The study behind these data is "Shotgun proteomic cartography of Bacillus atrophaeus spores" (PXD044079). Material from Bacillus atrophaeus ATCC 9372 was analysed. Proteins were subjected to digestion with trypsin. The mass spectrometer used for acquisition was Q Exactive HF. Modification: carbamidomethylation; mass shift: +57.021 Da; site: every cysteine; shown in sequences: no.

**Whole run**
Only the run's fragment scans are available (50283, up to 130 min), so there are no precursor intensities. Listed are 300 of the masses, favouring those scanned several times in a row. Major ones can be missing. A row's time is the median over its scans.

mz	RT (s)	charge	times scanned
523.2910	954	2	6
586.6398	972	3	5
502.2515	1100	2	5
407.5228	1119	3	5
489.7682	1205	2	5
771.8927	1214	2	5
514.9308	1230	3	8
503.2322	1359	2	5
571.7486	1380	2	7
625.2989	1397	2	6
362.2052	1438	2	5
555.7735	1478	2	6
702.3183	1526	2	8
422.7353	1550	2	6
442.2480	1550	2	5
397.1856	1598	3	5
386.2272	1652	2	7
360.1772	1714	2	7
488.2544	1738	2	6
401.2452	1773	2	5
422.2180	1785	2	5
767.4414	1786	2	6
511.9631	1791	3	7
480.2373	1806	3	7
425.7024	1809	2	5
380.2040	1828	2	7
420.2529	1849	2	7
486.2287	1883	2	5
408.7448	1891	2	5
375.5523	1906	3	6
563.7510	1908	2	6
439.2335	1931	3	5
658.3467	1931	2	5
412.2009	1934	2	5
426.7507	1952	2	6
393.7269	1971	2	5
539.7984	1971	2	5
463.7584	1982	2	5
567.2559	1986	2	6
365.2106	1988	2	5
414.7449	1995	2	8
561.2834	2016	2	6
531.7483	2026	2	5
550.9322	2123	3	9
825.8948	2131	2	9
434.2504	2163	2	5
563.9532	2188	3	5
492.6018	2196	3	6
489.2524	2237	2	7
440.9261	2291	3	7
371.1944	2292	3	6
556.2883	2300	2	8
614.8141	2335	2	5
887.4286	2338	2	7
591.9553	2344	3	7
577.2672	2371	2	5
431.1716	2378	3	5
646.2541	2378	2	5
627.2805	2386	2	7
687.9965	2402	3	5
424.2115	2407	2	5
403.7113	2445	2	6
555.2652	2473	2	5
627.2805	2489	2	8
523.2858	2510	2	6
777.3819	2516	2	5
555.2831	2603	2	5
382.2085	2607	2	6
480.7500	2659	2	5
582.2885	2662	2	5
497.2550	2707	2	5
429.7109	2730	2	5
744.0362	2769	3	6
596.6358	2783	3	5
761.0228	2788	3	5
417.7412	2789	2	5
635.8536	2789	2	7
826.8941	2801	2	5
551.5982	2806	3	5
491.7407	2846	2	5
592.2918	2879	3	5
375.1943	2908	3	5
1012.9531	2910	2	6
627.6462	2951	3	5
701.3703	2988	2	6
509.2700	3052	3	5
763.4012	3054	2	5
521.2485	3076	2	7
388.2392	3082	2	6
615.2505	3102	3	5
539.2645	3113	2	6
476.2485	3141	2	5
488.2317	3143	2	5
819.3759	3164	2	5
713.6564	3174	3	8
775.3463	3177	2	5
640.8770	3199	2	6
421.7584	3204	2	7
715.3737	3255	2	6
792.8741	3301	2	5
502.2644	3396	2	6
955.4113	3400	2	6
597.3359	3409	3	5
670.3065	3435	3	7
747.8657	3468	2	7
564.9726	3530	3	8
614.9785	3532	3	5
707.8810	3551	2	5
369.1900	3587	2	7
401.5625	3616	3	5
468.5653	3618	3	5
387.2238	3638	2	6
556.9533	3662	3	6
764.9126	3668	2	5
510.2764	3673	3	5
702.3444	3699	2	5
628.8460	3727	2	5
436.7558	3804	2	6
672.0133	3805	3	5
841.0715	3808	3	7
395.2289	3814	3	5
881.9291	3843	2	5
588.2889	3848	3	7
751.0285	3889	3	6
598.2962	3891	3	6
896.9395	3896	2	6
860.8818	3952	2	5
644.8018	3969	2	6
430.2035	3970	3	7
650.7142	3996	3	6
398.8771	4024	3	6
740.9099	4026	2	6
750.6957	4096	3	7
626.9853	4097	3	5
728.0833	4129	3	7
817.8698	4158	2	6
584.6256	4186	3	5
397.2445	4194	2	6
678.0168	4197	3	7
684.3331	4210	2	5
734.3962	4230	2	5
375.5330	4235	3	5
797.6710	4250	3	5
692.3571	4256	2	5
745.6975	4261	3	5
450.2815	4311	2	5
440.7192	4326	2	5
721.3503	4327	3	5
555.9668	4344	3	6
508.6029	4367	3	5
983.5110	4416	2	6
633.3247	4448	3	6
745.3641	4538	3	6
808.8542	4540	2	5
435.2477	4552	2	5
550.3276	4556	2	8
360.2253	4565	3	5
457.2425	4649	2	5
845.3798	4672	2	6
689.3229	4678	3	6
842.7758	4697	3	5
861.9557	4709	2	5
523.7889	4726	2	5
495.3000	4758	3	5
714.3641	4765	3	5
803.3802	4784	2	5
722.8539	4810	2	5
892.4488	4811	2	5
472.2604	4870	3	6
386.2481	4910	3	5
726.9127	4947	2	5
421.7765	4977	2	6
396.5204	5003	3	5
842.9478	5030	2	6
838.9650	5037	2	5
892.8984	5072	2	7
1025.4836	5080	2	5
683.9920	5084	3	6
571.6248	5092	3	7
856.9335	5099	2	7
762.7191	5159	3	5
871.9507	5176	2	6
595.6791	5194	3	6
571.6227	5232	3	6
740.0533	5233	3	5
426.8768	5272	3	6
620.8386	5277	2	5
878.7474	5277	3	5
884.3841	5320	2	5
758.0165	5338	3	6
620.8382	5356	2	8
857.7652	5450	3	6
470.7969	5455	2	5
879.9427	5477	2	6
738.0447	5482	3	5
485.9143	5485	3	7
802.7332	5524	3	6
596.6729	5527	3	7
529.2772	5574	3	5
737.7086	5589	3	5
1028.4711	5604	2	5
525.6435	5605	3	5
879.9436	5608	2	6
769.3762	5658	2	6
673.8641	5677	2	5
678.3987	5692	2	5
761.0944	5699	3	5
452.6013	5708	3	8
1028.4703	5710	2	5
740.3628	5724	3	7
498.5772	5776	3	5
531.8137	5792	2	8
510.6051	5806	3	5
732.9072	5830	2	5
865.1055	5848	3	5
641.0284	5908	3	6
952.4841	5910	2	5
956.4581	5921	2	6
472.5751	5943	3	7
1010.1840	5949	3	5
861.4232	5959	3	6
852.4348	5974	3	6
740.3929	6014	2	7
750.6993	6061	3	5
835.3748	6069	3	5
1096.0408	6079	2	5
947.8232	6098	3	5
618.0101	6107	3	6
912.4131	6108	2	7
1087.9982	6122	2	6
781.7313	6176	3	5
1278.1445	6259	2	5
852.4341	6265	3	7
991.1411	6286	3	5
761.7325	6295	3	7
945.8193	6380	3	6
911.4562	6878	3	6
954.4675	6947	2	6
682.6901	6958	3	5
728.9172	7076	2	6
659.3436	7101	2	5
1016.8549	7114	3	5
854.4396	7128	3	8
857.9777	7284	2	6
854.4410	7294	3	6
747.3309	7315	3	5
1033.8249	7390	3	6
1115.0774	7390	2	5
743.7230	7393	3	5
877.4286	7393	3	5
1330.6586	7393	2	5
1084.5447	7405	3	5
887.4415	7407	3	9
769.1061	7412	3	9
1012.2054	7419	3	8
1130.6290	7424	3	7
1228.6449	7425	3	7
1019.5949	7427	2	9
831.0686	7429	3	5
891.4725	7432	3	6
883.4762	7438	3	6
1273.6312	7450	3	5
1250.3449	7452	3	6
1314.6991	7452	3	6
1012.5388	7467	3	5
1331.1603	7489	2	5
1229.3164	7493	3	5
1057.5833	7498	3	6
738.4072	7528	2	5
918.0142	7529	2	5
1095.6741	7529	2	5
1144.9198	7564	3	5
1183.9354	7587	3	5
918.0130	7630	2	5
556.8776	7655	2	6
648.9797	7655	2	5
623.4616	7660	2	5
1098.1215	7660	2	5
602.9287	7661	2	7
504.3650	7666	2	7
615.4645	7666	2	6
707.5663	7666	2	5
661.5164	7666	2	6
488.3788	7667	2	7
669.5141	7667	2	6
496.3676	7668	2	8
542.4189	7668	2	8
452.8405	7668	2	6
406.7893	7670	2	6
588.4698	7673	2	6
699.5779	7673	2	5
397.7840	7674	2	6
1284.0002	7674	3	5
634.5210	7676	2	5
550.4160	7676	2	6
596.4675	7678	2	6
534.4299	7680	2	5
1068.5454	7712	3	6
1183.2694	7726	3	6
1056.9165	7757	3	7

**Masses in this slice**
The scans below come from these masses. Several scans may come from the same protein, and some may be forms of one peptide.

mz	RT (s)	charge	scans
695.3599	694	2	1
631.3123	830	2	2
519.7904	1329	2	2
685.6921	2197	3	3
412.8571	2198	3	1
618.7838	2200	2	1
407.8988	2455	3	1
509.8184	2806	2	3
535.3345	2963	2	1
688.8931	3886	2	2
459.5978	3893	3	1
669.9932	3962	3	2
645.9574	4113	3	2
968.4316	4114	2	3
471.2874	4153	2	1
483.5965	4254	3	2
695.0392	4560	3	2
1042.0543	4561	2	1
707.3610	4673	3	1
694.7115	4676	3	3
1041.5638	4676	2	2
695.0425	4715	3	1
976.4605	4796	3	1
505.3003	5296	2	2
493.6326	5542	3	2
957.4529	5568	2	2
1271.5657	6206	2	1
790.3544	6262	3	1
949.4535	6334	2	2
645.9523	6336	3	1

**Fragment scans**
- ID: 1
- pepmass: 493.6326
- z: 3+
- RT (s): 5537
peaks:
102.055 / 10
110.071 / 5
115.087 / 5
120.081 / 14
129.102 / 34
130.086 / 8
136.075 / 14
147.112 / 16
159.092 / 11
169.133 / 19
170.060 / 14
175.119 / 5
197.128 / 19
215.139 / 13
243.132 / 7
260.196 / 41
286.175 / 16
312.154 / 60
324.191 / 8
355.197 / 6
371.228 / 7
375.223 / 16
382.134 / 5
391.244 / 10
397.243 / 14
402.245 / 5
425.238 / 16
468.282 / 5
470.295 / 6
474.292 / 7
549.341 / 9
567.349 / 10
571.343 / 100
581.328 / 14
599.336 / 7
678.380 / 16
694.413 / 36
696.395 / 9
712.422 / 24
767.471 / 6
Plausible peptides: {"ELVKELPVPVDIK": "almost certain"}
Annotated peaks: y5 (571.343); internal-PVD (312.154); y2 (260.196); b6-H2O (694.413); y1-H2O (129.102); b6 (712.422); internal-PV-CO (169.133); internal-PV (197.128); y1 (147.112); y3 (375.223); y5(2+) (286.175); internal-PVDI (425.238); b5-H2O (581.328); a2 (215.139); a1 (102.055); y1-NH3 (130.086); b3-H2O (324.191); y4 (474.292); b2 (243.132); internal-KEL (371.228); b5 (599.336); b4 (470.295); y7 (767.471); internal-KELP (468.282)

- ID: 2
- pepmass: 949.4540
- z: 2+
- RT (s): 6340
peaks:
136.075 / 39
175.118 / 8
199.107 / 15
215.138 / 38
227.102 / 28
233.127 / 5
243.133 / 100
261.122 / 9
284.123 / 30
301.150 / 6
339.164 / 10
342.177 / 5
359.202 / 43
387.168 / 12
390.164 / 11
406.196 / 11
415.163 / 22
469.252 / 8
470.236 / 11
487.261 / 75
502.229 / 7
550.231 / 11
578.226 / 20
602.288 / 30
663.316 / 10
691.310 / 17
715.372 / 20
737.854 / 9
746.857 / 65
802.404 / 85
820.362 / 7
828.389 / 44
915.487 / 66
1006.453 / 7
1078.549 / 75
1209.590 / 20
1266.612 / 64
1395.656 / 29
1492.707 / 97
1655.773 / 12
Plausible peptides: {"IEYPEGMYLSIDQPSR": "almost certain"}
Annotated peaks: b2 (243.133); y13 (1492.707); y7 (802.404); y9 (1078.549); y4 (487.261); y8 (915.487); y13(2+) (746.857); y11 (1266.612); y14(2+) (828.389); y3 (359.202); Imm-Y (136.075); a2 (215.138); y5 (602.288); internal-PEG (284.123); y12 (1395.656); internal-PE (227.102); internal-PEGM (415.163); y6 (715.372); y10 (1209.590); internal-PEGMY (578.226); internal-PEGMYL (691.310); internal-PE-CO (199.107); y14 (1655.773); internal-EYP (390.164); b3 (406.196); y4-NH3 (470.236); internal-YP (261.122); y13-H2O(2+) (737.854); y4-H2O (469.252); y1 (175.118); internal-YP-CO (233.127); y3-NH3 (342.177)

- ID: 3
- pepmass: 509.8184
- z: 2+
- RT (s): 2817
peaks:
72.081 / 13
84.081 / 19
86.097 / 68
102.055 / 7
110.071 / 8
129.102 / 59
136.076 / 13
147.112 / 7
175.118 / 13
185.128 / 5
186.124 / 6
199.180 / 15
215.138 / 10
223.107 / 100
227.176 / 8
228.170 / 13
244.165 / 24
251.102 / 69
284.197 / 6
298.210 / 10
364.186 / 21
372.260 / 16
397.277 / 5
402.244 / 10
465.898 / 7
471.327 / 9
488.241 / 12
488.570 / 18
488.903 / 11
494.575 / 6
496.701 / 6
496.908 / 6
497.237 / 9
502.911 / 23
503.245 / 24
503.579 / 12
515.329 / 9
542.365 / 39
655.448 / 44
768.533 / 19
Plausible peptides: {"SYILAVKPK": "almost certain"}
Annotated peaks: a2 (223.107); b2 (251.102); Imm-L/I (86.097); y1-H2O (129.102); y6 (655.448); y5 (542.365); y2 (244.165); b3 (364.186); y7 (768.533); Imm-K-NH3 (84.081); y3 (372.260); internal-IL-CO (199.180); Imm-V (72.081); internal-VK (228.170); Imm-Y (136.076); internal-ILA (298.210); y4 (471.327); internal-IL (227.176); y1 (147.112); internal-LAV (284.197); internal-LA (185.128); internal-ILAV (397.277)

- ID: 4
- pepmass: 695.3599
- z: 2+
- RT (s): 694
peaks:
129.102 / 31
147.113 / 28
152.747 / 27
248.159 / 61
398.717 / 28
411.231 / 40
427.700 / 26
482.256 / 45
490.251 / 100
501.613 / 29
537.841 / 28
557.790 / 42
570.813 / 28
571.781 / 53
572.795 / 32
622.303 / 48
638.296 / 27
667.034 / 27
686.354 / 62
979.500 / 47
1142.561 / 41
Plausible peptides: {"KIRDEHEAYTK": "highly likely"}
Annotated peaks: b8(2+) (490.251); parent-H2O(2+) (686.354); y2 (248.159); b9(2+) (571.781); b10(2+) (622.303); b8 (979.500); y4 (482.256); b9 (1142.561); y3 (411.231); y1-H2O (129.102); y1 (147.113)

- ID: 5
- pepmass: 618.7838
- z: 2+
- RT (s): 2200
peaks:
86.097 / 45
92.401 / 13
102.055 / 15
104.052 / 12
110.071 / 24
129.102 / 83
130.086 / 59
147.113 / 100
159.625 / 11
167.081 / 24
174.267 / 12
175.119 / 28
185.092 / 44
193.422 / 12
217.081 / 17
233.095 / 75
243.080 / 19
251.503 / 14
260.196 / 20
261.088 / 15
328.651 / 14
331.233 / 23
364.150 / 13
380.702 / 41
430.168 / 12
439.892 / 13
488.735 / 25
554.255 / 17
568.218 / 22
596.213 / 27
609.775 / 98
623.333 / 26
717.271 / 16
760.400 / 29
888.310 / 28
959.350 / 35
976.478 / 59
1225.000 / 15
Plausible peptides: {"EMSEHYEALK": "almost certain"}
Annotated peaks: y1 (147.113); parent-H2O(2+) (609.775); y1-H2O (129.102); a2 (233.095); y8 (976.478); y1-NH3 (130.086); Imm-L/I (86.097); y6(2+) (380.702); b8-H2O (959.350); y6 (760.400); b7-H2O (888.310); b5-H2O (596.213); y5 (623.333); y8(2+) (488.735); Imm-H (110.071); y3 (331.233); y2 (260.196); b2-H2O (243.080); y9(2+) (554.255); internal-SE (217.081); a1 (102.055); b2 (261.088); internal-YEA (364.150); Imm-M (104.052); internal-EHY (430.168)

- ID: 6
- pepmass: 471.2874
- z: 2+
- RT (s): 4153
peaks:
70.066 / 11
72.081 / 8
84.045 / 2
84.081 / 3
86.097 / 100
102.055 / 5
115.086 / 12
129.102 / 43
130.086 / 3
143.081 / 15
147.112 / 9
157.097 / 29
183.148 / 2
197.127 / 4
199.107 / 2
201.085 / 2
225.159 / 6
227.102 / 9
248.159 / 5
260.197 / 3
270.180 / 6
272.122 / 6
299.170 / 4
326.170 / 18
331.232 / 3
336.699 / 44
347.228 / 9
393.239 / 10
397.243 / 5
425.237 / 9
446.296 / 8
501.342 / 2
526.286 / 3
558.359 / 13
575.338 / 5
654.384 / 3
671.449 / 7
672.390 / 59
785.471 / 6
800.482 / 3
Plausible peptides: {"GVLPEVVTK": "almost certain"}
Annotated peaks: Imm-L/I (86.097); y6 (672.390); y6(2+) (336.699); a2 (129.102); b2 (157.097); internal-PEV (326.170); Imm-P (70.066); y7(2+) (393.239); internal-PEVV (425.237); y1 (147.112); internal-PE (227.102); y3 (347.228); y4 (446.296); Imm-V (72.081); y7 (785.471); b3 (270.180); y2 (248.159); y5 (575.338); Imm-E (102.055); internal-PEVVT (526.286); Imm-K-NH3 (84.081); y6-H2O (654.384); y1-NH3 (130.086); internal-PE-CO (199.107); Imm-E-H2O (84.045)
Further peaks fit a co-eluting peptide: AAELGGIAIK (2+), giving b2 (143.081); y2 (260.197); b3 (272.122); y3 (331.232); y6 (558.359); y8 (800.482)

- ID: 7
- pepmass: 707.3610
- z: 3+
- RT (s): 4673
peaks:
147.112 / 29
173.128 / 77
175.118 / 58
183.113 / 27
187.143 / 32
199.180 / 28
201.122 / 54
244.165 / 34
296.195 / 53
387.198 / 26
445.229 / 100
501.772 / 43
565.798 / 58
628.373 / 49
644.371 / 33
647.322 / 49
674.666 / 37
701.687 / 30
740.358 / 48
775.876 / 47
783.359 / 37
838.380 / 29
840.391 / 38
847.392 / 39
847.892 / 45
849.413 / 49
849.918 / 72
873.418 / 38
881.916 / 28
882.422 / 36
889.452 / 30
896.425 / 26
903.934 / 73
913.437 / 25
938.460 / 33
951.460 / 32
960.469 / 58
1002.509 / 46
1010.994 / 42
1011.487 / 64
Plausible peptides: {"VTLIEANQVLNGTTAHTTAK with a calcium ion in place of two protons (+37.947 Da); the site is not settled": "about even"}
Annotated peaks: a2 (173.128); y17(2+) (903.934); y18(2+) (960.469); b2 (201.122); b3-H2O (296.195); y16(2+) M+1 (847.892); y19(2+) (1010.994); y16(2+) (847.392); parent-NH3(3+) (701.687); y16-H2O(2+) (838.380); y1 (147.112); b2-H2O (183.113)

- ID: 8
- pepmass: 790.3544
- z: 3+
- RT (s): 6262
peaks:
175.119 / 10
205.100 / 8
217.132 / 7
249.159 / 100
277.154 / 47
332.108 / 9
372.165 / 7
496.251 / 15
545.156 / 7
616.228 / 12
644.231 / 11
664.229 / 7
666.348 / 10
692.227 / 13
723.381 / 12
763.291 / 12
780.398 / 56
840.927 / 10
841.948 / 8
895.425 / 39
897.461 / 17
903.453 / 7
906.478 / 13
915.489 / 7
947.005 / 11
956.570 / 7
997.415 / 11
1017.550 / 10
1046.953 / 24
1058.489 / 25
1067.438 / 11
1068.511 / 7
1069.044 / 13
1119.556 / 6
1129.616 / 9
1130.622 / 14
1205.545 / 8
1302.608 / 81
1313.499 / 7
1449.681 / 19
Plausible peptides: {"YIVCCSHFPFYDGGGLYSAR": "almost certain"}
Annotated peaks: a2 (249.159); y12 (1302.608); y8 (780.398); b2 (277.154); y9 (895.425); y10 (1058.489); y18(2+) (1046.953); y13 (1449.681); y4 (496.251); y7 (723.381); b8 (1067.438); y17(2+) (997.415); y6 (666.348); y1 (175.119); y11 (1205.545); internal-CCSH (545.156); internal-SHF (372.165)

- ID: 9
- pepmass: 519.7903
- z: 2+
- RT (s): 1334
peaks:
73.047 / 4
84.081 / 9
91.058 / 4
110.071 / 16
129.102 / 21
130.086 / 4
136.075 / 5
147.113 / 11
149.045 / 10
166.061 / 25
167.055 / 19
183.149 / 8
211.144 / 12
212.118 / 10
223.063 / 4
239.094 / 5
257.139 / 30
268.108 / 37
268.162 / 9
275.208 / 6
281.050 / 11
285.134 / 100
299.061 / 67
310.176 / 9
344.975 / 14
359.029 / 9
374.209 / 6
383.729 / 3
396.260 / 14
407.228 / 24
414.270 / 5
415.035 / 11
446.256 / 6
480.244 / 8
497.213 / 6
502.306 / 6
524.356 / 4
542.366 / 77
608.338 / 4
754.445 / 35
Plausible peptides: {"FHPDPGLKK": "almost certain"}
Annotated peaks: b2 (285.134); y5 (542.366); y7 (754.445); a2 (257.139); y1-H2O (129.102); Imm-H (110.071); internal-PGLK (396.260); y1 (147.113); Imm-K-NH3 (84.081); internal-PDPGL (480.244); y8(2+) (446.256); b4 (497.213); y2 (275.208); y1-NH3 (130.086); internal-PDPGLK (608.338)

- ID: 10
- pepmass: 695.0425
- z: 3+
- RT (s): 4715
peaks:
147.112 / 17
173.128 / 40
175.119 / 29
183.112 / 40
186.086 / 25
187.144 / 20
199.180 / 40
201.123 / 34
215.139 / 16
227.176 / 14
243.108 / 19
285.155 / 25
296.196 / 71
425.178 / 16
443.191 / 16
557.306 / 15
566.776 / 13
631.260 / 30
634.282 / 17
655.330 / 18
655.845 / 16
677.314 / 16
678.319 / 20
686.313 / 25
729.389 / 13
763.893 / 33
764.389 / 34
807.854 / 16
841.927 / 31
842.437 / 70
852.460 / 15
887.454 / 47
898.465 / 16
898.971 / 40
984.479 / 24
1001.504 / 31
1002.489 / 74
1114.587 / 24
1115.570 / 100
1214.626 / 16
Plausible peptides: {"VTLIEANQVLN[Deamidated]GTTAHTTAK": "highly likely"}
Annotated peaks: y11 (1115.570); y10 (1002.489); b3-H2O (296.196); y9 (887.454); internal-LI-CO (199.180); b2-H2O (183.112); a2 (173.128); y15(2+) (764.389); b2 (201.123); internal-AN (186.086); y10-H2O (984.479); internal-TL-CO (187.144); internal-NQ (243.108); y1 (147.112); y12 (1214.626); internal-TL (215.139); y5 (557.306); b8-NH3 (852.460); internal-LI (227.176); y7 (729.389)

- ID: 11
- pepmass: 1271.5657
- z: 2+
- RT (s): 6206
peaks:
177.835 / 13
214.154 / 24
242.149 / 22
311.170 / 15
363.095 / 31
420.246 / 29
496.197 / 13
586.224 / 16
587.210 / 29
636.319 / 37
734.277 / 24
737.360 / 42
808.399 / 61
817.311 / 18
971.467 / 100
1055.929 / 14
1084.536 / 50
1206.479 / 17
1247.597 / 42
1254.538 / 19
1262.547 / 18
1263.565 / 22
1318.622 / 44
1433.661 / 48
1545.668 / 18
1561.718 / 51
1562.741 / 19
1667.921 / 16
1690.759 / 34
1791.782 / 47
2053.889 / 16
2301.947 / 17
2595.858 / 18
Plausible peptides: {"QISCDFTEQDAYIYATSESSVK": "almost certain"}
Annotated peaks: y9 (971.467); y8 (808.399); y14 (1561.718); y10 (1084.536); y13 (1433.661); y16 (1791.782); y12 (1318.622); y7 (737.360); y11 (1247.597); y6 (636.319); y15 (1690.759); internal-SCD (363.095); y4 (420.246); b5-NH3 (587.210); a2 (214.154); b6-NH3 (734.277); b2 (242.149); parent-H2O(2+) (1262.547); b10-H2O (1206.479); b5-H2O (586.224); y18 (2053.889); b3-H2O (311.170)

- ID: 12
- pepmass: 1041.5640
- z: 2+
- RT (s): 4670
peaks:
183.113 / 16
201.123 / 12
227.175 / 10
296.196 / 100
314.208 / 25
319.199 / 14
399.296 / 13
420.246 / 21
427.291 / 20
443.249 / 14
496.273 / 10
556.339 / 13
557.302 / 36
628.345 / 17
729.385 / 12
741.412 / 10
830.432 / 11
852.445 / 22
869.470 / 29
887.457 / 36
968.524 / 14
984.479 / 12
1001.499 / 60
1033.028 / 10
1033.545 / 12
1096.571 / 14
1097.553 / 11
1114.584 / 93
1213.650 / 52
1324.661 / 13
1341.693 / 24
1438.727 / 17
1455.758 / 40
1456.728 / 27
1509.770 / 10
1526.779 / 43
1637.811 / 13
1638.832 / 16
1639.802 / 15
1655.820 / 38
Against scan 10, this peptide measures about 0.99 Da lighter. Shared peaks include that scan's b2, y5, y7 and y9. Shifted by that mass: scan 10's y10 to 1001.499, y11 to 1114.584, y12 to 1213.650.
Plausible peptides: {"VTLIEANQVLNGTTAHTTAK": "almost certain"}
Annotated peaks: b3-H2O (296.196); y11 (1114.584); y10 (1001.499); y12 (1213.650); y15 (1526.779); y14 (1455.758); y16 (1655.820); y9 (887.457); y5 (557.302); b8 (869.470); b3 (314.208); y13 (1341.693); b8-NH3 (852.445); y4 (420.246); b4 (427.291); y6 (628.345); y14-NH3 (1438.727); y16-NH3 (1638.832); b2-H2O (183.113); b9 (968.524); y11-H2O (1096.571); y3 (319.199); y13-NH3 (1324.661); b5 (556.339); a4 (399.296); y16-H2O (1637.811); y10-NH3 (984.479); y7 (729.385); b2 (201.123); y8 (830.432); y11-NH3 (1097.553); internal-LI (227.175); b7 (741.412); y15-NH3 (1509.770)

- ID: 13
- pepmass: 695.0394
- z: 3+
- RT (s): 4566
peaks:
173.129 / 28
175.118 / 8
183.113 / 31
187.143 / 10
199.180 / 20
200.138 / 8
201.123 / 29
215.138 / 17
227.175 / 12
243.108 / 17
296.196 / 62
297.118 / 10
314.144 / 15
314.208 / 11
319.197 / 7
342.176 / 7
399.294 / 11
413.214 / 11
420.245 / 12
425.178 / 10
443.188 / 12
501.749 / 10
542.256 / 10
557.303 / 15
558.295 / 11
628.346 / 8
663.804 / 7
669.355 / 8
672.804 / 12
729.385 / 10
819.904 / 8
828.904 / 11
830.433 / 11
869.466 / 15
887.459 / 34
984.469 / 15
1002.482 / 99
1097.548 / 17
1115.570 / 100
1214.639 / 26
Same precursor as scan 10, but 2 min earlier. The peaks in common include that scan's b2, y5, y7, y9, y10, y11 and y12.
Plausible peptides: {"VTLIEANQVLN[Deamidated]GTTAHTTAK": "almost certain"}
Annotated peaks: y11 (1115.570); y10 (1002.482); b3-H2O (296.196); y9 (887.459); b2-H2O (183.113); b2 (201.123); a2 (173.129); y12 (1214.639); internal-LI-CO (199.180); internal-TL (215.138); internal-NQ (243.108); y11-H2O (1097.548); y5 (557.303); b8 (869.466); internal-ANQ (314.144); y10-H2O (984.469); internal-LI (227.175); internal-EANQ (443.188); y4 (420.245); b3 (314.208); internal-ANQV (413.214); y8 (830.433); y11(2+) (558.295); y16(2+) (828.904); y10(2+) (501.749); internal-TL-CO (187.143); y7 (729.385); y6 (628.346); y16-H2O(2+) (819.904); y2-H2O (200.138); internal-NQV (342.176); y3 (319.197)

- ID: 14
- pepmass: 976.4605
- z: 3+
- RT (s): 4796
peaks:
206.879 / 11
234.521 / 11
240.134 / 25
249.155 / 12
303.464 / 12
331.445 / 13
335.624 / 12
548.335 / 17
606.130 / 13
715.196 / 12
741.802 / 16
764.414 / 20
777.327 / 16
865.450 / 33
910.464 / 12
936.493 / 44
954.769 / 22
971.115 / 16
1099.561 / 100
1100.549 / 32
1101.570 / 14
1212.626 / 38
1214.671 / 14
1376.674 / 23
Plausible peptides: {"EKQISCDFTEQDAYIYATSESSVKK": "highly likely"}
Annotated peaks: y10 (1099.561); y9 (936.493); y11 (1212.626); y8 (865.450); b2-H2O (240.134); y7 (764.414); y5 (548.335)

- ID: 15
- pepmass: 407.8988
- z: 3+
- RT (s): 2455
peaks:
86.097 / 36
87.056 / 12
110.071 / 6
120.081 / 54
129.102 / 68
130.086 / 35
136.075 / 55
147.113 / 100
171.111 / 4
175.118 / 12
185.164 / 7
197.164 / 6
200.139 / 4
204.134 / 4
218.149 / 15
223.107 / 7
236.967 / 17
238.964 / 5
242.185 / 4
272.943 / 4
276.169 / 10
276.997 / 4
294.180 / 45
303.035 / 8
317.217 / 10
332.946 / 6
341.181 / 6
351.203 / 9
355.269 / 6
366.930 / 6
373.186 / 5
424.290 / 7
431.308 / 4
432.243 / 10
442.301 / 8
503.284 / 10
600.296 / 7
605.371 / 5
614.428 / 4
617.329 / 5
Plausible peptides: {"KIISYNADVAK": "almost certain"}
Annotated peaks: y1 (147.113); y1-H2O (129.102); Imm-Y (136.075); b5-H2O(2+) (294.180); Imm-L/I (86.097); y1-NH3 (130.086); y2 (218.149); Imm-N (87.056); y4 (432.243); y5 (503.284); y3 (317.217); b6-H2O(2+) (351.203); b4 (442.301); y6-NH3 (600.296); b4-H2O (424.290); b3 (355.269); y6 (617.329); b5 (605.371); b2 (242.185); y2-H2O (200.139); internal-VA (171.111)

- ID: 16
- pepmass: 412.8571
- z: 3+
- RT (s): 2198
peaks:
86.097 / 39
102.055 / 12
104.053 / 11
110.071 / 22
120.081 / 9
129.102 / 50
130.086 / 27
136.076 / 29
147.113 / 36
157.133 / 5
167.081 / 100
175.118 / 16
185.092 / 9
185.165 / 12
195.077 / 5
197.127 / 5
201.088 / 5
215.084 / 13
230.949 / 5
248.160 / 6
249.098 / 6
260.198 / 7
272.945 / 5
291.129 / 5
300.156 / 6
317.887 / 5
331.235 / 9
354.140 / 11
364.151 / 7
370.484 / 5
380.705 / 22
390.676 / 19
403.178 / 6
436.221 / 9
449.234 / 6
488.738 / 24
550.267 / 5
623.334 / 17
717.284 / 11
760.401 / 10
The same neutral mass as scan 5, in a different charge state and at about the same time. The peaks in common include that scan's y1, y2, y3, y5, y6, y6(2+) and y8(2+).
Plausible peptides: {"EMSEHYEALK": "almost certain"}
Annotated peaks: y1-H2O (129.102); Imm-L/I (86.097); y1 (147.113); Imm-Y (136.076); y1-NH3 (130.086); y8(2+) (488.738); y6(2+) (380.705); Imm-H (110.071); y5 (623.334); a1 (102.055); Imm-M (104.053); internal-SEH (354.140); y6 (760.401); y3 (331.235); y7-H2O(2+) (436.221); internal-YEA (364.151); y2 (260.198); internal-EA (201.088)

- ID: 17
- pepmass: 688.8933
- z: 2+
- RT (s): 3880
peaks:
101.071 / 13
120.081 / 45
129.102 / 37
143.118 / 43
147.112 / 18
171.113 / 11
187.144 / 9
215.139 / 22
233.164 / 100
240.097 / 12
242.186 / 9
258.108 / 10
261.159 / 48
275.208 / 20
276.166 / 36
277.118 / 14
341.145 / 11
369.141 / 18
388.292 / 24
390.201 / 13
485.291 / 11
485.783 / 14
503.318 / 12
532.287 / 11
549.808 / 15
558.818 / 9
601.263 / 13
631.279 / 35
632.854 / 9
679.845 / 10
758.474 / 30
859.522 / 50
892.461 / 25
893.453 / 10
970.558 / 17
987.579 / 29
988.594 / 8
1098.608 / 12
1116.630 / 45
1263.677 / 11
Plausible peptides: {"IFEQTAALDIKK": "almost certain"}
Annotated peaks: a2 (233.164); y8 (859.522); b2 (261.159); y10 (1116.630); Imm-F (120.081); y1-H2O (129.102); y7 (758.474); y9 (987.579); y3 (388.292); y2 (275.208); y1 (147.112); y9-NH3 (970.558); y10-H2O(2+) (549.808); y9-NH3(2+) (485.783); internal-FE (277.118); b3 (390.201); Imm-Q (101.071); y4 (503.318); y10-H2O (1098.608); internal-EQ-H2O (240.097); y11 (1263.677); y9-H2O(2+) (485.291); internal-EQ (258.108); internal-IK (242.186); y10(2+) (558.818)

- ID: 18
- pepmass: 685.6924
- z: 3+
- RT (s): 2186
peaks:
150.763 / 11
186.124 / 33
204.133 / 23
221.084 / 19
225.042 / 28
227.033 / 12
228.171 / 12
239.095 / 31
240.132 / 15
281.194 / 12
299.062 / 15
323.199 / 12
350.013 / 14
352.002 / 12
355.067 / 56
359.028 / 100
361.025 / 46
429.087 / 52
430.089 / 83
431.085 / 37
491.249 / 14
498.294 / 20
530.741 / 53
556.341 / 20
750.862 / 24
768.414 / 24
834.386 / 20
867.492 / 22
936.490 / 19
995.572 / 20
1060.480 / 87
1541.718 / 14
Plausible peptides: {"GKLEKPDVKPEDVETGEGK": "highly likely"}
Annotated peaks: y10 (1060.480); y10(2+) (530.741); b2 (186.124); b7 (768.414); y2 (204.133); b8 (867.492); y8 (834.386); b9 (995.572); b5 (556.341); b9(2+) (498.294); y5 (491.249); b3-H2O (281.194)

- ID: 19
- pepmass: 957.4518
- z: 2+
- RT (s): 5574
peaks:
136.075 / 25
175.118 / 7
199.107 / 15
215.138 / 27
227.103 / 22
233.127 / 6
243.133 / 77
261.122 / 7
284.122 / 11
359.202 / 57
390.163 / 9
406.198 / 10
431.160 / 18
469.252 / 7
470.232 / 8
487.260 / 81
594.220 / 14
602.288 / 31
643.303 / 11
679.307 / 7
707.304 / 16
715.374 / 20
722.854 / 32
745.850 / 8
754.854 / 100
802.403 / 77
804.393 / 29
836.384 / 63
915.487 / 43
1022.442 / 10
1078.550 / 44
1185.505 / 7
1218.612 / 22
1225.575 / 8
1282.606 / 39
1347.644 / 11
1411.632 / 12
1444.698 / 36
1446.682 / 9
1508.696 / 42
Compared with scan 2, the neutral mass is about 16.00 Da heavier. Shared peaks include scan 2's y1, y3, y4, y5, y6, y7, y8 and y9. Moved by the same mass, divided by the ion's charge: scan 2's y10 to 1225.575, y11 to 1282.606, y13 to 1508.696, y13(2+) to 754.854, y14(2+) to 836.384.
Plausible peptides: {"IEYPEGM[Oxidation]YLSIDQPSR": "almost certain"}
Annotated peaks: y13(2+) (754.854); y4 (487.260); y7 (802.403); b2 (243.133); y14(2+) (836.384); y3 (359.202); y9 (1078.550); y8 (915.487); y13 (1508.696); y11 (1282.606); y13-CH4SO (1444.698); y13-CH4SO(2+) (722.854); y5 (602.288); a2 (215.138); Imm-Y (136.075); y11-CH4SO (1218.612); internal-PE (227.103); y6 (715.374); internal-PEGM[Oxidation] (431.160); internal-PEGM[Oxidation]YL (707.304); internal-PE-CO (199.107); internal-PEGM[Oxidation]Y (594.220); y12-CH4SO (1347.644); internal-PEG (284.122); b3 (406.198); internal-EYP (390.163); y10 (1225.575); y4-NH3 (470.232); y13-H2O(2+) (745.850); internal-YP (261.122); y4-H2O (469.252); y1 (175.118); internal-YP-CO (233.127)

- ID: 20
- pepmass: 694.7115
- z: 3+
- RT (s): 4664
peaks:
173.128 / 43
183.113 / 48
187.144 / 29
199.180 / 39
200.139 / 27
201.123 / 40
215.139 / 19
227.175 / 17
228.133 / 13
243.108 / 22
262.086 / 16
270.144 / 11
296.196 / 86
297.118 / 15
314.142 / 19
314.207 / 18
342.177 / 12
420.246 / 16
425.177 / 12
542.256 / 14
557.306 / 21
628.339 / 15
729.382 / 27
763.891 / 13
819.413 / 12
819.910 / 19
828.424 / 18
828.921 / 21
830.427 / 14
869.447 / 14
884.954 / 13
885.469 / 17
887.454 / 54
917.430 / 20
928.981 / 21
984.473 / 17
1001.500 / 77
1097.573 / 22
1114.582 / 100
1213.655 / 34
Same neutral mass as scan 12, at another charge and at about the same time. The peaks in common include that scan's y5, y6, y7, y8, y9, y10, y11 and y12.
Plausible peptides: {"VTLIEANQVLNGTTAHTTAK": "almost certain"}
Annotated peaks: y11 (1114.582); b3-H2O (296.196); y10 (1001.500); y9 (887.454); b2-H2O (183.113); a2 (173.128); b2 (201.123); internal-LI-CO (199.180); y12 (1213.655); internal-TL-CO (187.144); y2-H2O (200.139); y7 (729.382); y11-NH3 (1097.573); internal-NQ (243.108); y5 (557.306); y16(2+) M+1 (828.921); internal-TL (215.139); y16-NH3(2+) (819.910); y16(2+) (828.424); b3 (314.207); internal-LI (227.175); y10-NH3 (984.473); y4 (420.246); y6 (628.339); y8 (830.427); y9-H2O (869.447); internal-QV (228.133); y15(2+) (763.891); y17(2+) (884.954); internal-NQV (342.177); y16-H2O(2+) (819.413)

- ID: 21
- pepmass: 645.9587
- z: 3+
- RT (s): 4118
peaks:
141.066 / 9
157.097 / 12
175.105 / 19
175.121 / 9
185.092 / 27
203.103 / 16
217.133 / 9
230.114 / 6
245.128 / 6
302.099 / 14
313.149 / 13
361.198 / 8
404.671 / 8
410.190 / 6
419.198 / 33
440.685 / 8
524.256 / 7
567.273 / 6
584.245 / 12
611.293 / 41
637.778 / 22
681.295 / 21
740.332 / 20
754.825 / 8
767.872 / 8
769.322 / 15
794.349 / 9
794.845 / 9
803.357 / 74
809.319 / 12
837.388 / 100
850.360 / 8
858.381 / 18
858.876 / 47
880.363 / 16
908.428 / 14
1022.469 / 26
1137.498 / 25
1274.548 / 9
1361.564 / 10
Plausible peptides: {"TTQPFSHDNAPESYWR": "almost certain"}
Annotated peaks: y6 (837.388); y13(2+) (803.357); y14-NH3(2+) (858.876); y4 (611.293); y6(2+) (419.198); b2-H2O (185.092); y8 (1022.469); y9 (1137.498); y10(2+) (637.778); y11(2+) (681.295); y5 (740.332); a2 (175.105); y14-H2O(2+) (858.381); b2 (203.103); y7 (908.428); b3-H2O (313.149); internal-PFSHD (584.245); y11 (1361.564); y13-NH3(2+) (794.845); y10 (1274.548); internal-PF-CO (217.133); y1 (175.121); y13-H2O(2+) (794.349); y12(2+) (754.825); y2 (361.198); y3 (524.256); internal-TQ (230.114); y6-H2O(2+) (410.190); internal-PF (245.128)

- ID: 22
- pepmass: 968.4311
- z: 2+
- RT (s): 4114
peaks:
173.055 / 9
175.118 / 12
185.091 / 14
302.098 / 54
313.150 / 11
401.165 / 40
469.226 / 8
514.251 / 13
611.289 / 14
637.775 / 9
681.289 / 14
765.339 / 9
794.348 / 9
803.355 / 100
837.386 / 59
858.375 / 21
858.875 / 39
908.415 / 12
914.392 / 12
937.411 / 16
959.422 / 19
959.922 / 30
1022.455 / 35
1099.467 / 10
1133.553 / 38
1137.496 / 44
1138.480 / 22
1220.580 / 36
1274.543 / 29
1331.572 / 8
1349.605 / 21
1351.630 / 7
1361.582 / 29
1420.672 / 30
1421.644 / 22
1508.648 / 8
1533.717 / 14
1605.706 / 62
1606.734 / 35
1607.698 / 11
Same neutral mass as scan 21, at another charge and at about the same time. Shared peaks include that scan's y7, y8, y9, y10, y10(2+), y11, y11(2+) and y13(2+).
Plausible peptides: {"TTQPFSHDNAPESYWR": "almost certain"}
Annotated peaks: y13(2+) (803.355); y13 (1605.706); y6 (837.386); y9 (1137.496); y14-NH3(2+) (858.875); y8 (1022.455); parent-NH3(2+) (959.922); y10 (1274.543); y11 (1361.582); y14-H2O(2+) (858.375); parent-H2O(2+) (959.422); y11(2+) (681.289); y4 (611.289); b2-H2O (185.091); y7 (908.415); y1 (175.118); b8 (914.392); b3-H2O (313.150); b10 (1099.467); y13-H2O(2+) (794.348); y10(2+) (637.775); y12 (1508.648)
Further peaks fit a co-eluting peptide: DGEVLAESPVTAKDDMEK (2+), giving b2 (173.055); b3 (302.098); b4 (401.165); y6 (765.339); y11 (1220.580)

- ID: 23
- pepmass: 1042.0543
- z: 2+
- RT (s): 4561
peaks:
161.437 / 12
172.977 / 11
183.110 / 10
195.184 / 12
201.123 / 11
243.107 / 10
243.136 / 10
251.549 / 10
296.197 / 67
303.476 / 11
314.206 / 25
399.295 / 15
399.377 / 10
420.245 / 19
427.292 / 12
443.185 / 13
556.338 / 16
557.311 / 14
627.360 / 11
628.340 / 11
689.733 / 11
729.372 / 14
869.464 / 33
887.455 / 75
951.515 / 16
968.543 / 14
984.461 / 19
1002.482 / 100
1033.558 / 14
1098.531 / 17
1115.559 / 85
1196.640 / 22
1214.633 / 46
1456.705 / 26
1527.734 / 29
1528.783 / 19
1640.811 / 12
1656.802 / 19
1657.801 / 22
The same neutral mass as scan 13, at another charge and at about the same time. Recurring here: that scan's b8, y4, y5, y6, y9, y10, y11 and y12.
Plausible peptides: {"VTLIEANQVLN[Deamidated]GTTAHTTAK": "almost certain"}
Annotated peaks: y10 (1002.482); y11 (1115.559); y9 (887.455); b3-H2O (296.197); y12 (1214.633); b8 (869.464); b3 (314.206); y16 M+1 (1657.801); b11 (1196.640); y16 (1656.802); y10-H2O (984.461); y4 (420.245); y11-NH3 (1098.531); b9-NH3 (951.515); b5 (556.338); a4 (399.295); parent-NH3(2+) (1033.558); y5 (557.311); b9 (968.543); internal-EANQ (443.185); b4 (427.292); y6 (628.340); b2 (201.123); b6 (627.360); b2-H2O (183.110); internal-NQ (243.107)

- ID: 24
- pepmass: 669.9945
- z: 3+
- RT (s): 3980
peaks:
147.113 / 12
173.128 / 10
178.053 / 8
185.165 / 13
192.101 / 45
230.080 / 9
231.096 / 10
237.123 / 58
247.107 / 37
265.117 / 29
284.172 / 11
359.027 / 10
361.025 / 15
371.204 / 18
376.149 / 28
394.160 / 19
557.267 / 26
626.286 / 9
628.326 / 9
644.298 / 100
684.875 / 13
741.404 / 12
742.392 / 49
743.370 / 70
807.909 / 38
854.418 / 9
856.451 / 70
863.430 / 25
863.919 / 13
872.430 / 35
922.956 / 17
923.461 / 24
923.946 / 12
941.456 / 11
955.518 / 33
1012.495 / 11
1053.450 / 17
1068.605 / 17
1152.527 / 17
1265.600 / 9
Plausible peptides: {"YTEMN[Deamidated]GDKLVLVSGESHK": "almost certain"}
Annotated peaks: y6 (644.298); y8 (856.451); y7 (743.370); a2 (237.123); y14(2+) (742.392); y15(2+) (807.909); b2-H2O (247.107); y16(2+) (872.430); y9 (955.518); b2 (265.117); b3-H2O (376.149); y5 (557.267); y16-H2O(2+) (863.430); y17(2+) M+1 (923.461); b3 (394.160); y3 (371.204); b10 (1152.527); y17(2+) (922.956); y10 (1068.605); b9 (1053.450); y13(2+) (684.875); y16-NH3(2+) (863.919); y1 (147.113); y2 (284.172); internal-TE (231.096); y6-H2O (626.286); b11 (1265.600)

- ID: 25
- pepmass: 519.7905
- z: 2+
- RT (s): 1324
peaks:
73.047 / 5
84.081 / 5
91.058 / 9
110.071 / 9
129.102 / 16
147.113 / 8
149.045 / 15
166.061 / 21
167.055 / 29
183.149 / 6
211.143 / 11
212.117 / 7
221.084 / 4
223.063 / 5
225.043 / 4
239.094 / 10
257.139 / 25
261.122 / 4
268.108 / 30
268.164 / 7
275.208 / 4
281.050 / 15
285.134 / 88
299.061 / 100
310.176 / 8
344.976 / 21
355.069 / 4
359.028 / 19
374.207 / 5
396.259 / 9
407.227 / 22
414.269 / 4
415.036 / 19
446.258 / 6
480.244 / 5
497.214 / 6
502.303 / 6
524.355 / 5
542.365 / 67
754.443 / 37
Same precursor as scan 9 and at about the same time. The peaks in common include scan 9's b2, b4, y1, y2, y5, y7 and y8(2+).
Plausible peptides: {"FHPDPGLKK": "almost certain"}
Annotated peaks: b2 (285.134); y5 (542.365); y7 (754.443); a2 (257.139); y1-H2O (129.102); internal-PGLK (396.259); Imm-H (110.071); y1 (147.113); internal-PGL (268.164); y8(2+) (446.258); b4 (497.214); Imm-K-NH3 (84.081); internal-PDPGL (480.244); y2 (275.208)

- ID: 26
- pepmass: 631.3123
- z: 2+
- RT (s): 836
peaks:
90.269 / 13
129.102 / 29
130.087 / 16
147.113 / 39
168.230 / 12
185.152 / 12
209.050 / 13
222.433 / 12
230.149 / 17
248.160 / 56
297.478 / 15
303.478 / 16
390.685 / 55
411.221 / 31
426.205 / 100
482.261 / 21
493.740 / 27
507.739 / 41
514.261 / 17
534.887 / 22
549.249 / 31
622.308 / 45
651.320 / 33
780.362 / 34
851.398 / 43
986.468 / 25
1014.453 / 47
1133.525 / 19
Relative to scan 4, this peptide measures about 128.10 Da lighter. The peaks in common include scan 4's y1, y2, y3 and y4. Moved by the same mass, divided by the ion's charge: scan 4's b8 to 851.398 (b7 here), b8(2+) to 426.205 (b7(2+) here), b9 to 1014.453 (b8 here), b9(2+) to 507.739 (b8(2+) here).
Plausible peptides: {"IRDEHEAYTK": "almost certain"}
Annotated peaks: b7(2+) (426.205); y2 (248.160); b6(2+) (390.685); b8 (1014.453); parent-H2O(2+) (622.308); b7 (851.398); b8(2+) (507.739); y1 (147.113); b6 (780.362); b5 (651.320); b9-H2O(2+) (549.249); y3 (411.221); y1-H2O (129.102); a8 (986.468); y4 (482.261); y2-H2O (230.149); b4 (514.261); y1-NH3 (130.087)

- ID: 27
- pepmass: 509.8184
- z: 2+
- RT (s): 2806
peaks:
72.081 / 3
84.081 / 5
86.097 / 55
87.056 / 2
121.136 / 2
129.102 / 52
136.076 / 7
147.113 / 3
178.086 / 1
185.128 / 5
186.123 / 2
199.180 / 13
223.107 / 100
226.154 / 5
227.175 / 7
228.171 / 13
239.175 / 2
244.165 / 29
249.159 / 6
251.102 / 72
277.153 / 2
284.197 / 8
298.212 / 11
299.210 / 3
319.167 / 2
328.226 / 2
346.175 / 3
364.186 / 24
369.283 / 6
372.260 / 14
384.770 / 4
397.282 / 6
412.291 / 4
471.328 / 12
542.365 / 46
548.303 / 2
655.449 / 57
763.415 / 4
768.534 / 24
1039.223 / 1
The same precursor as scan 3 and at about the same time. Recurring here: that scan's b3, y1, y2, y3, y4, y5, y6 and y7.
Plausible peptides: {"SYILAVKPK": "almost certain"}
Annotated peaks: a2 (223.107); b2 (251.102); y6 (655.449); Imm-L/I (86.097); y1-H2O (129.102); y5 (542.365); y2 (244.165); y7 (768.534); b3 (364.186); y3 (372.260); internal-VK (228.171); internal-IL-CO (199.180); y4 (471.328); internal-ILA (298.212); internal-LAV (284.197); internal-IL (227.175); Imm-Y (136.076); internal-ILAV (397.282); internal-YI-CO (249.159); y2-H2O (226.154); Imm-K-NH3 (84.081); internal-LA (185.128); y7(2+) (384.770); internal-LAVK (412.291); Imm-V (72.081); y1 (147.113); b3-H2O (346.175); internal-AVK (299.210); y6(2+) (328.226); b5 (548.303); internal-YI (277.153)

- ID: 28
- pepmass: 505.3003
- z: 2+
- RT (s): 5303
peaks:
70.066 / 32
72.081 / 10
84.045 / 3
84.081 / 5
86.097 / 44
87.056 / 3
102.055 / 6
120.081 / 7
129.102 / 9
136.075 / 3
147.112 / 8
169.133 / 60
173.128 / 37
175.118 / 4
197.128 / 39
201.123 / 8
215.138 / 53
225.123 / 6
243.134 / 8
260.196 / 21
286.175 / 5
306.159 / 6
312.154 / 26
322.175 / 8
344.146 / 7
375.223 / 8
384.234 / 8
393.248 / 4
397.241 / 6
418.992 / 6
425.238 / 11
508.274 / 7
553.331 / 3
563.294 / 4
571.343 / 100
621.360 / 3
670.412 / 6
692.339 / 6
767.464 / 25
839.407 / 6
Compared with scan 1, this peptide measures about 469.29 Da lighter. Shared peaks include scan 1's b2, y1, y2, y3, y5, y5(2+) and y7.
Plausible peptides: {"ELPVPVDIK": "almost certain"}
Annotated peaks: y5 (571.343); internal-PV-CO (169.133); a2 (215.138); Imm-L/I (86.097); internal-PV (197.128); Imm-P (70.066); internal-PVD (312.154); y7 (767.464); y2 (260.196); internal-PVDI (425.238); Imm-V (72.081); y1-H2O (129.102); b2 (243.134); y1 (147.112); y7(2+) (384.234); b3-H2O (322.175); y3 (375.223); internal-PVPVD (508.274); a1 (102.055); b2-H2O (225.123); y6 (670.412); y5(2+) (286.175); Imm-K-NH3 (84.081); internal-PVPV (393.248); y5-H2O (553.331); Imm-E-H2O (84.045); internal-PVPVDI (621.360)

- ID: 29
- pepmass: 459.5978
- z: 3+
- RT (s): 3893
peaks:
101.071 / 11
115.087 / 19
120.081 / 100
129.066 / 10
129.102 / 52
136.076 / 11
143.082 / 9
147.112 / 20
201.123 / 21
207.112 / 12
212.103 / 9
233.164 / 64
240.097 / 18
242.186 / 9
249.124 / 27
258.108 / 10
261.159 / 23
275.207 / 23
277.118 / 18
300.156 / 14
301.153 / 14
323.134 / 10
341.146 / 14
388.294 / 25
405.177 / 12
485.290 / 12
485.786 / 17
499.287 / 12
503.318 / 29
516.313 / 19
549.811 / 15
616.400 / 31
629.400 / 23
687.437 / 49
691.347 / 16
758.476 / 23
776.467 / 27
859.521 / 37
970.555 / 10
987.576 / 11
Same neutral mass as scan 17, in a different charge state and at about the same time. Shared peaks include scan 17's b2, y1, y2, y3, y4, y7, y8 and y9.
Plausible peptides: {"IFEQTAALDIKK": "almost certain"}
Annotated peaks: Imm-F (120.081); a2 (233.164); y1-H2O (129.102); y6 (687.437); y8 (859.521); y5 (616.400); y4 (503.318); internal-FE-CO (249.124); y3 (388.294); y2 (275.207); b2 (261.159); y7 (758.476); y1 (147.112); internal-AA-CO (115.087); internal-FE (277.118); internal-EQ-H2O (240.097); y9-NH3(2+) (485.786); y10-H2O(2+) (549.811); internal-ALD (300.156); y9-H2O(2+) (485.290); internal-FEQ (405.177); Imm-Q (101.071); y9 (987.576); y9-NH3 (970.555); internal-EQ (258.108); internal-IK (242.186); internal-AA (143.082)

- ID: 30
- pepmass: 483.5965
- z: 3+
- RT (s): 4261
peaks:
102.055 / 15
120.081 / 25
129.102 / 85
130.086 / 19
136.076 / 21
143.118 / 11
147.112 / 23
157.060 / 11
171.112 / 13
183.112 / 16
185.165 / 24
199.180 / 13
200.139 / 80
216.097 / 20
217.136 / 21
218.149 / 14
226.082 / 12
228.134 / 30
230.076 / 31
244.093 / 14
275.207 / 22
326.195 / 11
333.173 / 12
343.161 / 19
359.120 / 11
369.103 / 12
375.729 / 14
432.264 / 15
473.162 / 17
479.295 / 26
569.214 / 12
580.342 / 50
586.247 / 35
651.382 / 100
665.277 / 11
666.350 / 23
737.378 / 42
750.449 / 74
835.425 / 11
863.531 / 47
Plausible peptides: {"NEDNILVATGFKK": "almost certain"}
Annotated peaks: y6 (651.382); y1-H2O (129.102); internal-NI-CO (200.139); y7 (750.449); y5 (580.342); y8 (863.531); b5 (586.247); internal-DN (230.076); internal-NI (228.134); y4 (479.295); Imm-F (120.081); y1 (147.112); y2 (275.207); a2 (216.097); internal-DNI (343.161); y1-NH3 (130.086); b4 (473.162); Imm-E (102.055); b2 (244.093); y7(2+) (375.729); internal-VA (171.112); b5-NH3 (569.214); b2-H2O (226.082); internal-VA-CO (143.118); y6(2+) (326.195); b3 (359.120)

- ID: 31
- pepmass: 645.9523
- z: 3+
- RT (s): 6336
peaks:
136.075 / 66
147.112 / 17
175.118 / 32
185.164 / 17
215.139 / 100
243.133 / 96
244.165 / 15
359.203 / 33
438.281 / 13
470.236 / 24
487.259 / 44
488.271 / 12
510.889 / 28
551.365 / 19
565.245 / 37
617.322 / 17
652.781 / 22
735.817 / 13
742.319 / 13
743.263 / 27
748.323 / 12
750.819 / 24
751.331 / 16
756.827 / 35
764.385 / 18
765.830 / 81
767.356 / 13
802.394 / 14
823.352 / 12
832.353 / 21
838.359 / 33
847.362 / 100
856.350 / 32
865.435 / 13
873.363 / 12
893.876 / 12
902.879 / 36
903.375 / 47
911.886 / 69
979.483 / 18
Plausible peptides: {"IEYPEGMYLSIDQPSR and a calcium ion in place of two protons (+37.947 Da), position not fixed by the fragments": "about even"}
Annotated peaks: a2 (215.139); y14(2+) (847.362); b2 (243.133); y13(2+) (765.830); y15(2+) (911.886); Imm-Y (136.075); y15-NH3(2+) (903.375); y4 (487.259); y14(3+) (565.245); y15-H2O(2+) (902.879); y13-H2O(2+) (756.827); y14-H2O(2+) (838.359); y3 (359.203); y1 (175.118); y13(3+) (510.889); y4-NH3 (470.236)

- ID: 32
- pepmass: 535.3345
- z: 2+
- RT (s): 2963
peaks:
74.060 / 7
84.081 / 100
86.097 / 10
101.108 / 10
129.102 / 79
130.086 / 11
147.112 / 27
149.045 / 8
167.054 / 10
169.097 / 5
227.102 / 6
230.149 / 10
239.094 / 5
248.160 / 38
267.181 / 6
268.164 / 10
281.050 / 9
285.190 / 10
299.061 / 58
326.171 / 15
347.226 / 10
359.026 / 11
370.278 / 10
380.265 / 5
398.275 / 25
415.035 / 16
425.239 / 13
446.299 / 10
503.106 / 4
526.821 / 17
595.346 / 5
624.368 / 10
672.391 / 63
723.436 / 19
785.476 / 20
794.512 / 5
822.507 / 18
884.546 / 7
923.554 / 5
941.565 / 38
Compared with scan 6, this peptide measures about 128.09 Da heavier. Recurring here: scan 6's y1, y2, y3, y4, y6 and y7. Shifted by that mass: that scan's b2 to 285.190 (b3 here), b3 to 398.275 (b4 here).
Plausible peptides: {"KGVLPEVVTK": "almost certain"}
Annotated peaks: Imm-K-NH3 (84.081); y1-H2O (129.102); y6 (672.391); y2 (248.160); y9 (941.565); y1 (147.112); b4 (398.275); y7 (785.476); b7 (723.436); b8 (822.507); parent-NH3(2+) (526.821); internal-PEV (326.171); internal-PEVV (425.239); y1-NH3 (130.086); y2-H2O (230.149); Imm-L/I (86.097); y4 (446.299); b3 (285.190); b3-NH3 (268.164); a4 (370.278); y3 (347.226); a1 (101.108); b6 (624.368); Imm-T (74.060); y8 (884.546); b3-H2O (267.181); internal-PE (227.102); b2-NH3 (169.097); a8 (794.512); b9 (923.554); b4-H2O (380.265)

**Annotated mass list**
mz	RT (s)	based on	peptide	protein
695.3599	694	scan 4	KIRDEHEAYTK	Rieske [2Fe-2S] oxygenase (A0ABM5LUR7)
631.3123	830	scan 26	IRDEHEAYTK	Rieske [2Fe-2S] oxygenase (A0ABM5LUR7)
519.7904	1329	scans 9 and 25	FHPDPGLKK	Rieske [2Fe-2S] oxygenase (A0ABM5LUR7)
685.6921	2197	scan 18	GKLEKPDVKPEDVETGEGK	Rieske [2Fe-2S] oxygenase (A0ABM5LUR7)
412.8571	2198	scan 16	EMSEHYEALK	Rieske [2Fe-2S] oxygenase (A0ABM5LUR7)
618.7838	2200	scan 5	EMSEHYEALK	Rieske [2Fe-2S] oxygenase (A0ABM5LUR7)
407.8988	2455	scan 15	KIISYNADVAK	Rieske [2Fe-2S] oxygenase (A0ABM5LUR7)
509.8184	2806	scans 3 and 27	SYILAVKPK	Rieske [2Fe-2S] oxygenase (A0ABM5LUR7)
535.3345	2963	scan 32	KGVLPEVVTK	Rieske [2Fe-2S] oxygenase (A0ABM5LUR7)
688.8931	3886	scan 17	IFEQTAALDIKK	Rieske [2Fe-2S] oxygenase (A0ABM5LUR7)
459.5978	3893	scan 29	IFEQTAALDIKK	Rieske [2Fe-2S] oxygenase (A0ABM5LUR7)
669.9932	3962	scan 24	YTEMN[Deamidated]GDKLVLVSGESHK	Rieske [2Fe-2S] oxygenase (A0ABM5LUR7)
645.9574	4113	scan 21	TTQPFSHDNAPESYWR	Rieske [2Fe-2S] oxygenase (A0ABM5LUR7)
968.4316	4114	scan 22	TTQPFSHDNAPESYWR	Rieske [2Fe-2S] oxygenase (A0ABM5LUR7)
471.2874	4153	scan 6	GVLPEVVTK	Rieske [2Fe-2S] oxygenase (A0ABM5LUR7)
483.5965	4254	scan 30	NEDNILVATGFKK	Rieske [2Fe-2S] oxygenase (A0ABM5LUR7)
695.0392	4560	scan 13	VTLIEANQVLN[Deamidated]GTTAHTTAK	Rieske [2Fe-2S] oxygenase (A0ABM5LUR7)
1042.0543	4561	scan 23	VTLIEANQVLN[Deamidated]GTTAHTTAK	Rieske [2Fe-2S] oxygenase (A0ABM5LUR7)
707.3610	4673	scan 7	VTLIEANQVLNGTTAHTTAK and a calcium ion in place of two protons (+37.947 Da), position not fixed by the fragments (only a guess)	Rieske [2Fe-2S] oxygenase (A0ABM5LUR7), if the peptide is right
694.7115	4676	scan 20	VTLIEANQVLNGTTAHTTAK	Rieske [2Fe-2S] oxygenase (A0ABM5LUR7)
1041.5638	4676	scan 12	VTLIEANQVLNGTTAHTTAK	Rieske [2Fe-2S] oxygenase (A0ABM5LUR7)
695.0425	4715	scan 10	VTLIEANQVLN[Deamidated]GTTAHTTAK	Rieske [2Fe-2S] oxygenase (A0ABM5LUR7)
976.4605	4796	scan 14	EKQISCDFTEQDAYIYATSESSVKK	Rieske [2Fe-2S] oxygenase (A0ABM5LUR7)
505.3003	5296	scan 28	ELPVPVDIK	Rieske [2Fe-2S] oxygenase (A0ABM5LUR7)
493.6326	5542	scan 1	ELVKELPVPVDIK	Rieske [2Fe-2S] oxygenase (A0ABM5LUR7)
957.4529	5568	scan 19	IEYPEGM[Oxidation]YLSIDQPSR	Rieske [2Fe-2S] oxygenase (A0ABM5LUR7)
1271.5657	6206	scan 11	QISCDFTEQDAYIYATSESSVK	Rieske [2Fe-2S] oxygenase (A0ABM5LUR7)
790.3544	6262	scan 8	YIVCCSHFPFYDGGGLYSAR	Rieske [2Fe-2S] oxygenase (A0ABM5LUR7)
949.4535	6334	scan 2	IEYPEGMYLSIDQPSR	Rieske [2Fe-2S] oxygenase (A0ABM5LUR7)
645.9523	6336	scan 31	IEYPEGMYLSIDQPSR + a calcium ion in place of two protons (+37.947 Da) (site open) (only a guess)	Rieske [2Fe-2S] oxygenase (A0ABM5LUR7), if the peptide is right

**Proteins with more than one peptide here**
- Scans 1, 2, 3, 4, 5, 6, 8, 9, 10, 11, 12, 13, 14, 15, 16, 17, 18, 19, 20, 21, 22, 23, 24, 25, 26, 27, 28, 29, 30 and 32: 20 peptides of Rieske [2Fe-2S] oxygenase (BATR1942_02845, A0ABM5LUR7). These scans cover residues 2-17, 59-78, 119-153, 159-171, 202-222, 231-250, 256-280, 284-301, 307-316, 352-364, 397-415 and 420-438 of its 510 residues. Scans 7 and 31 may belong here too.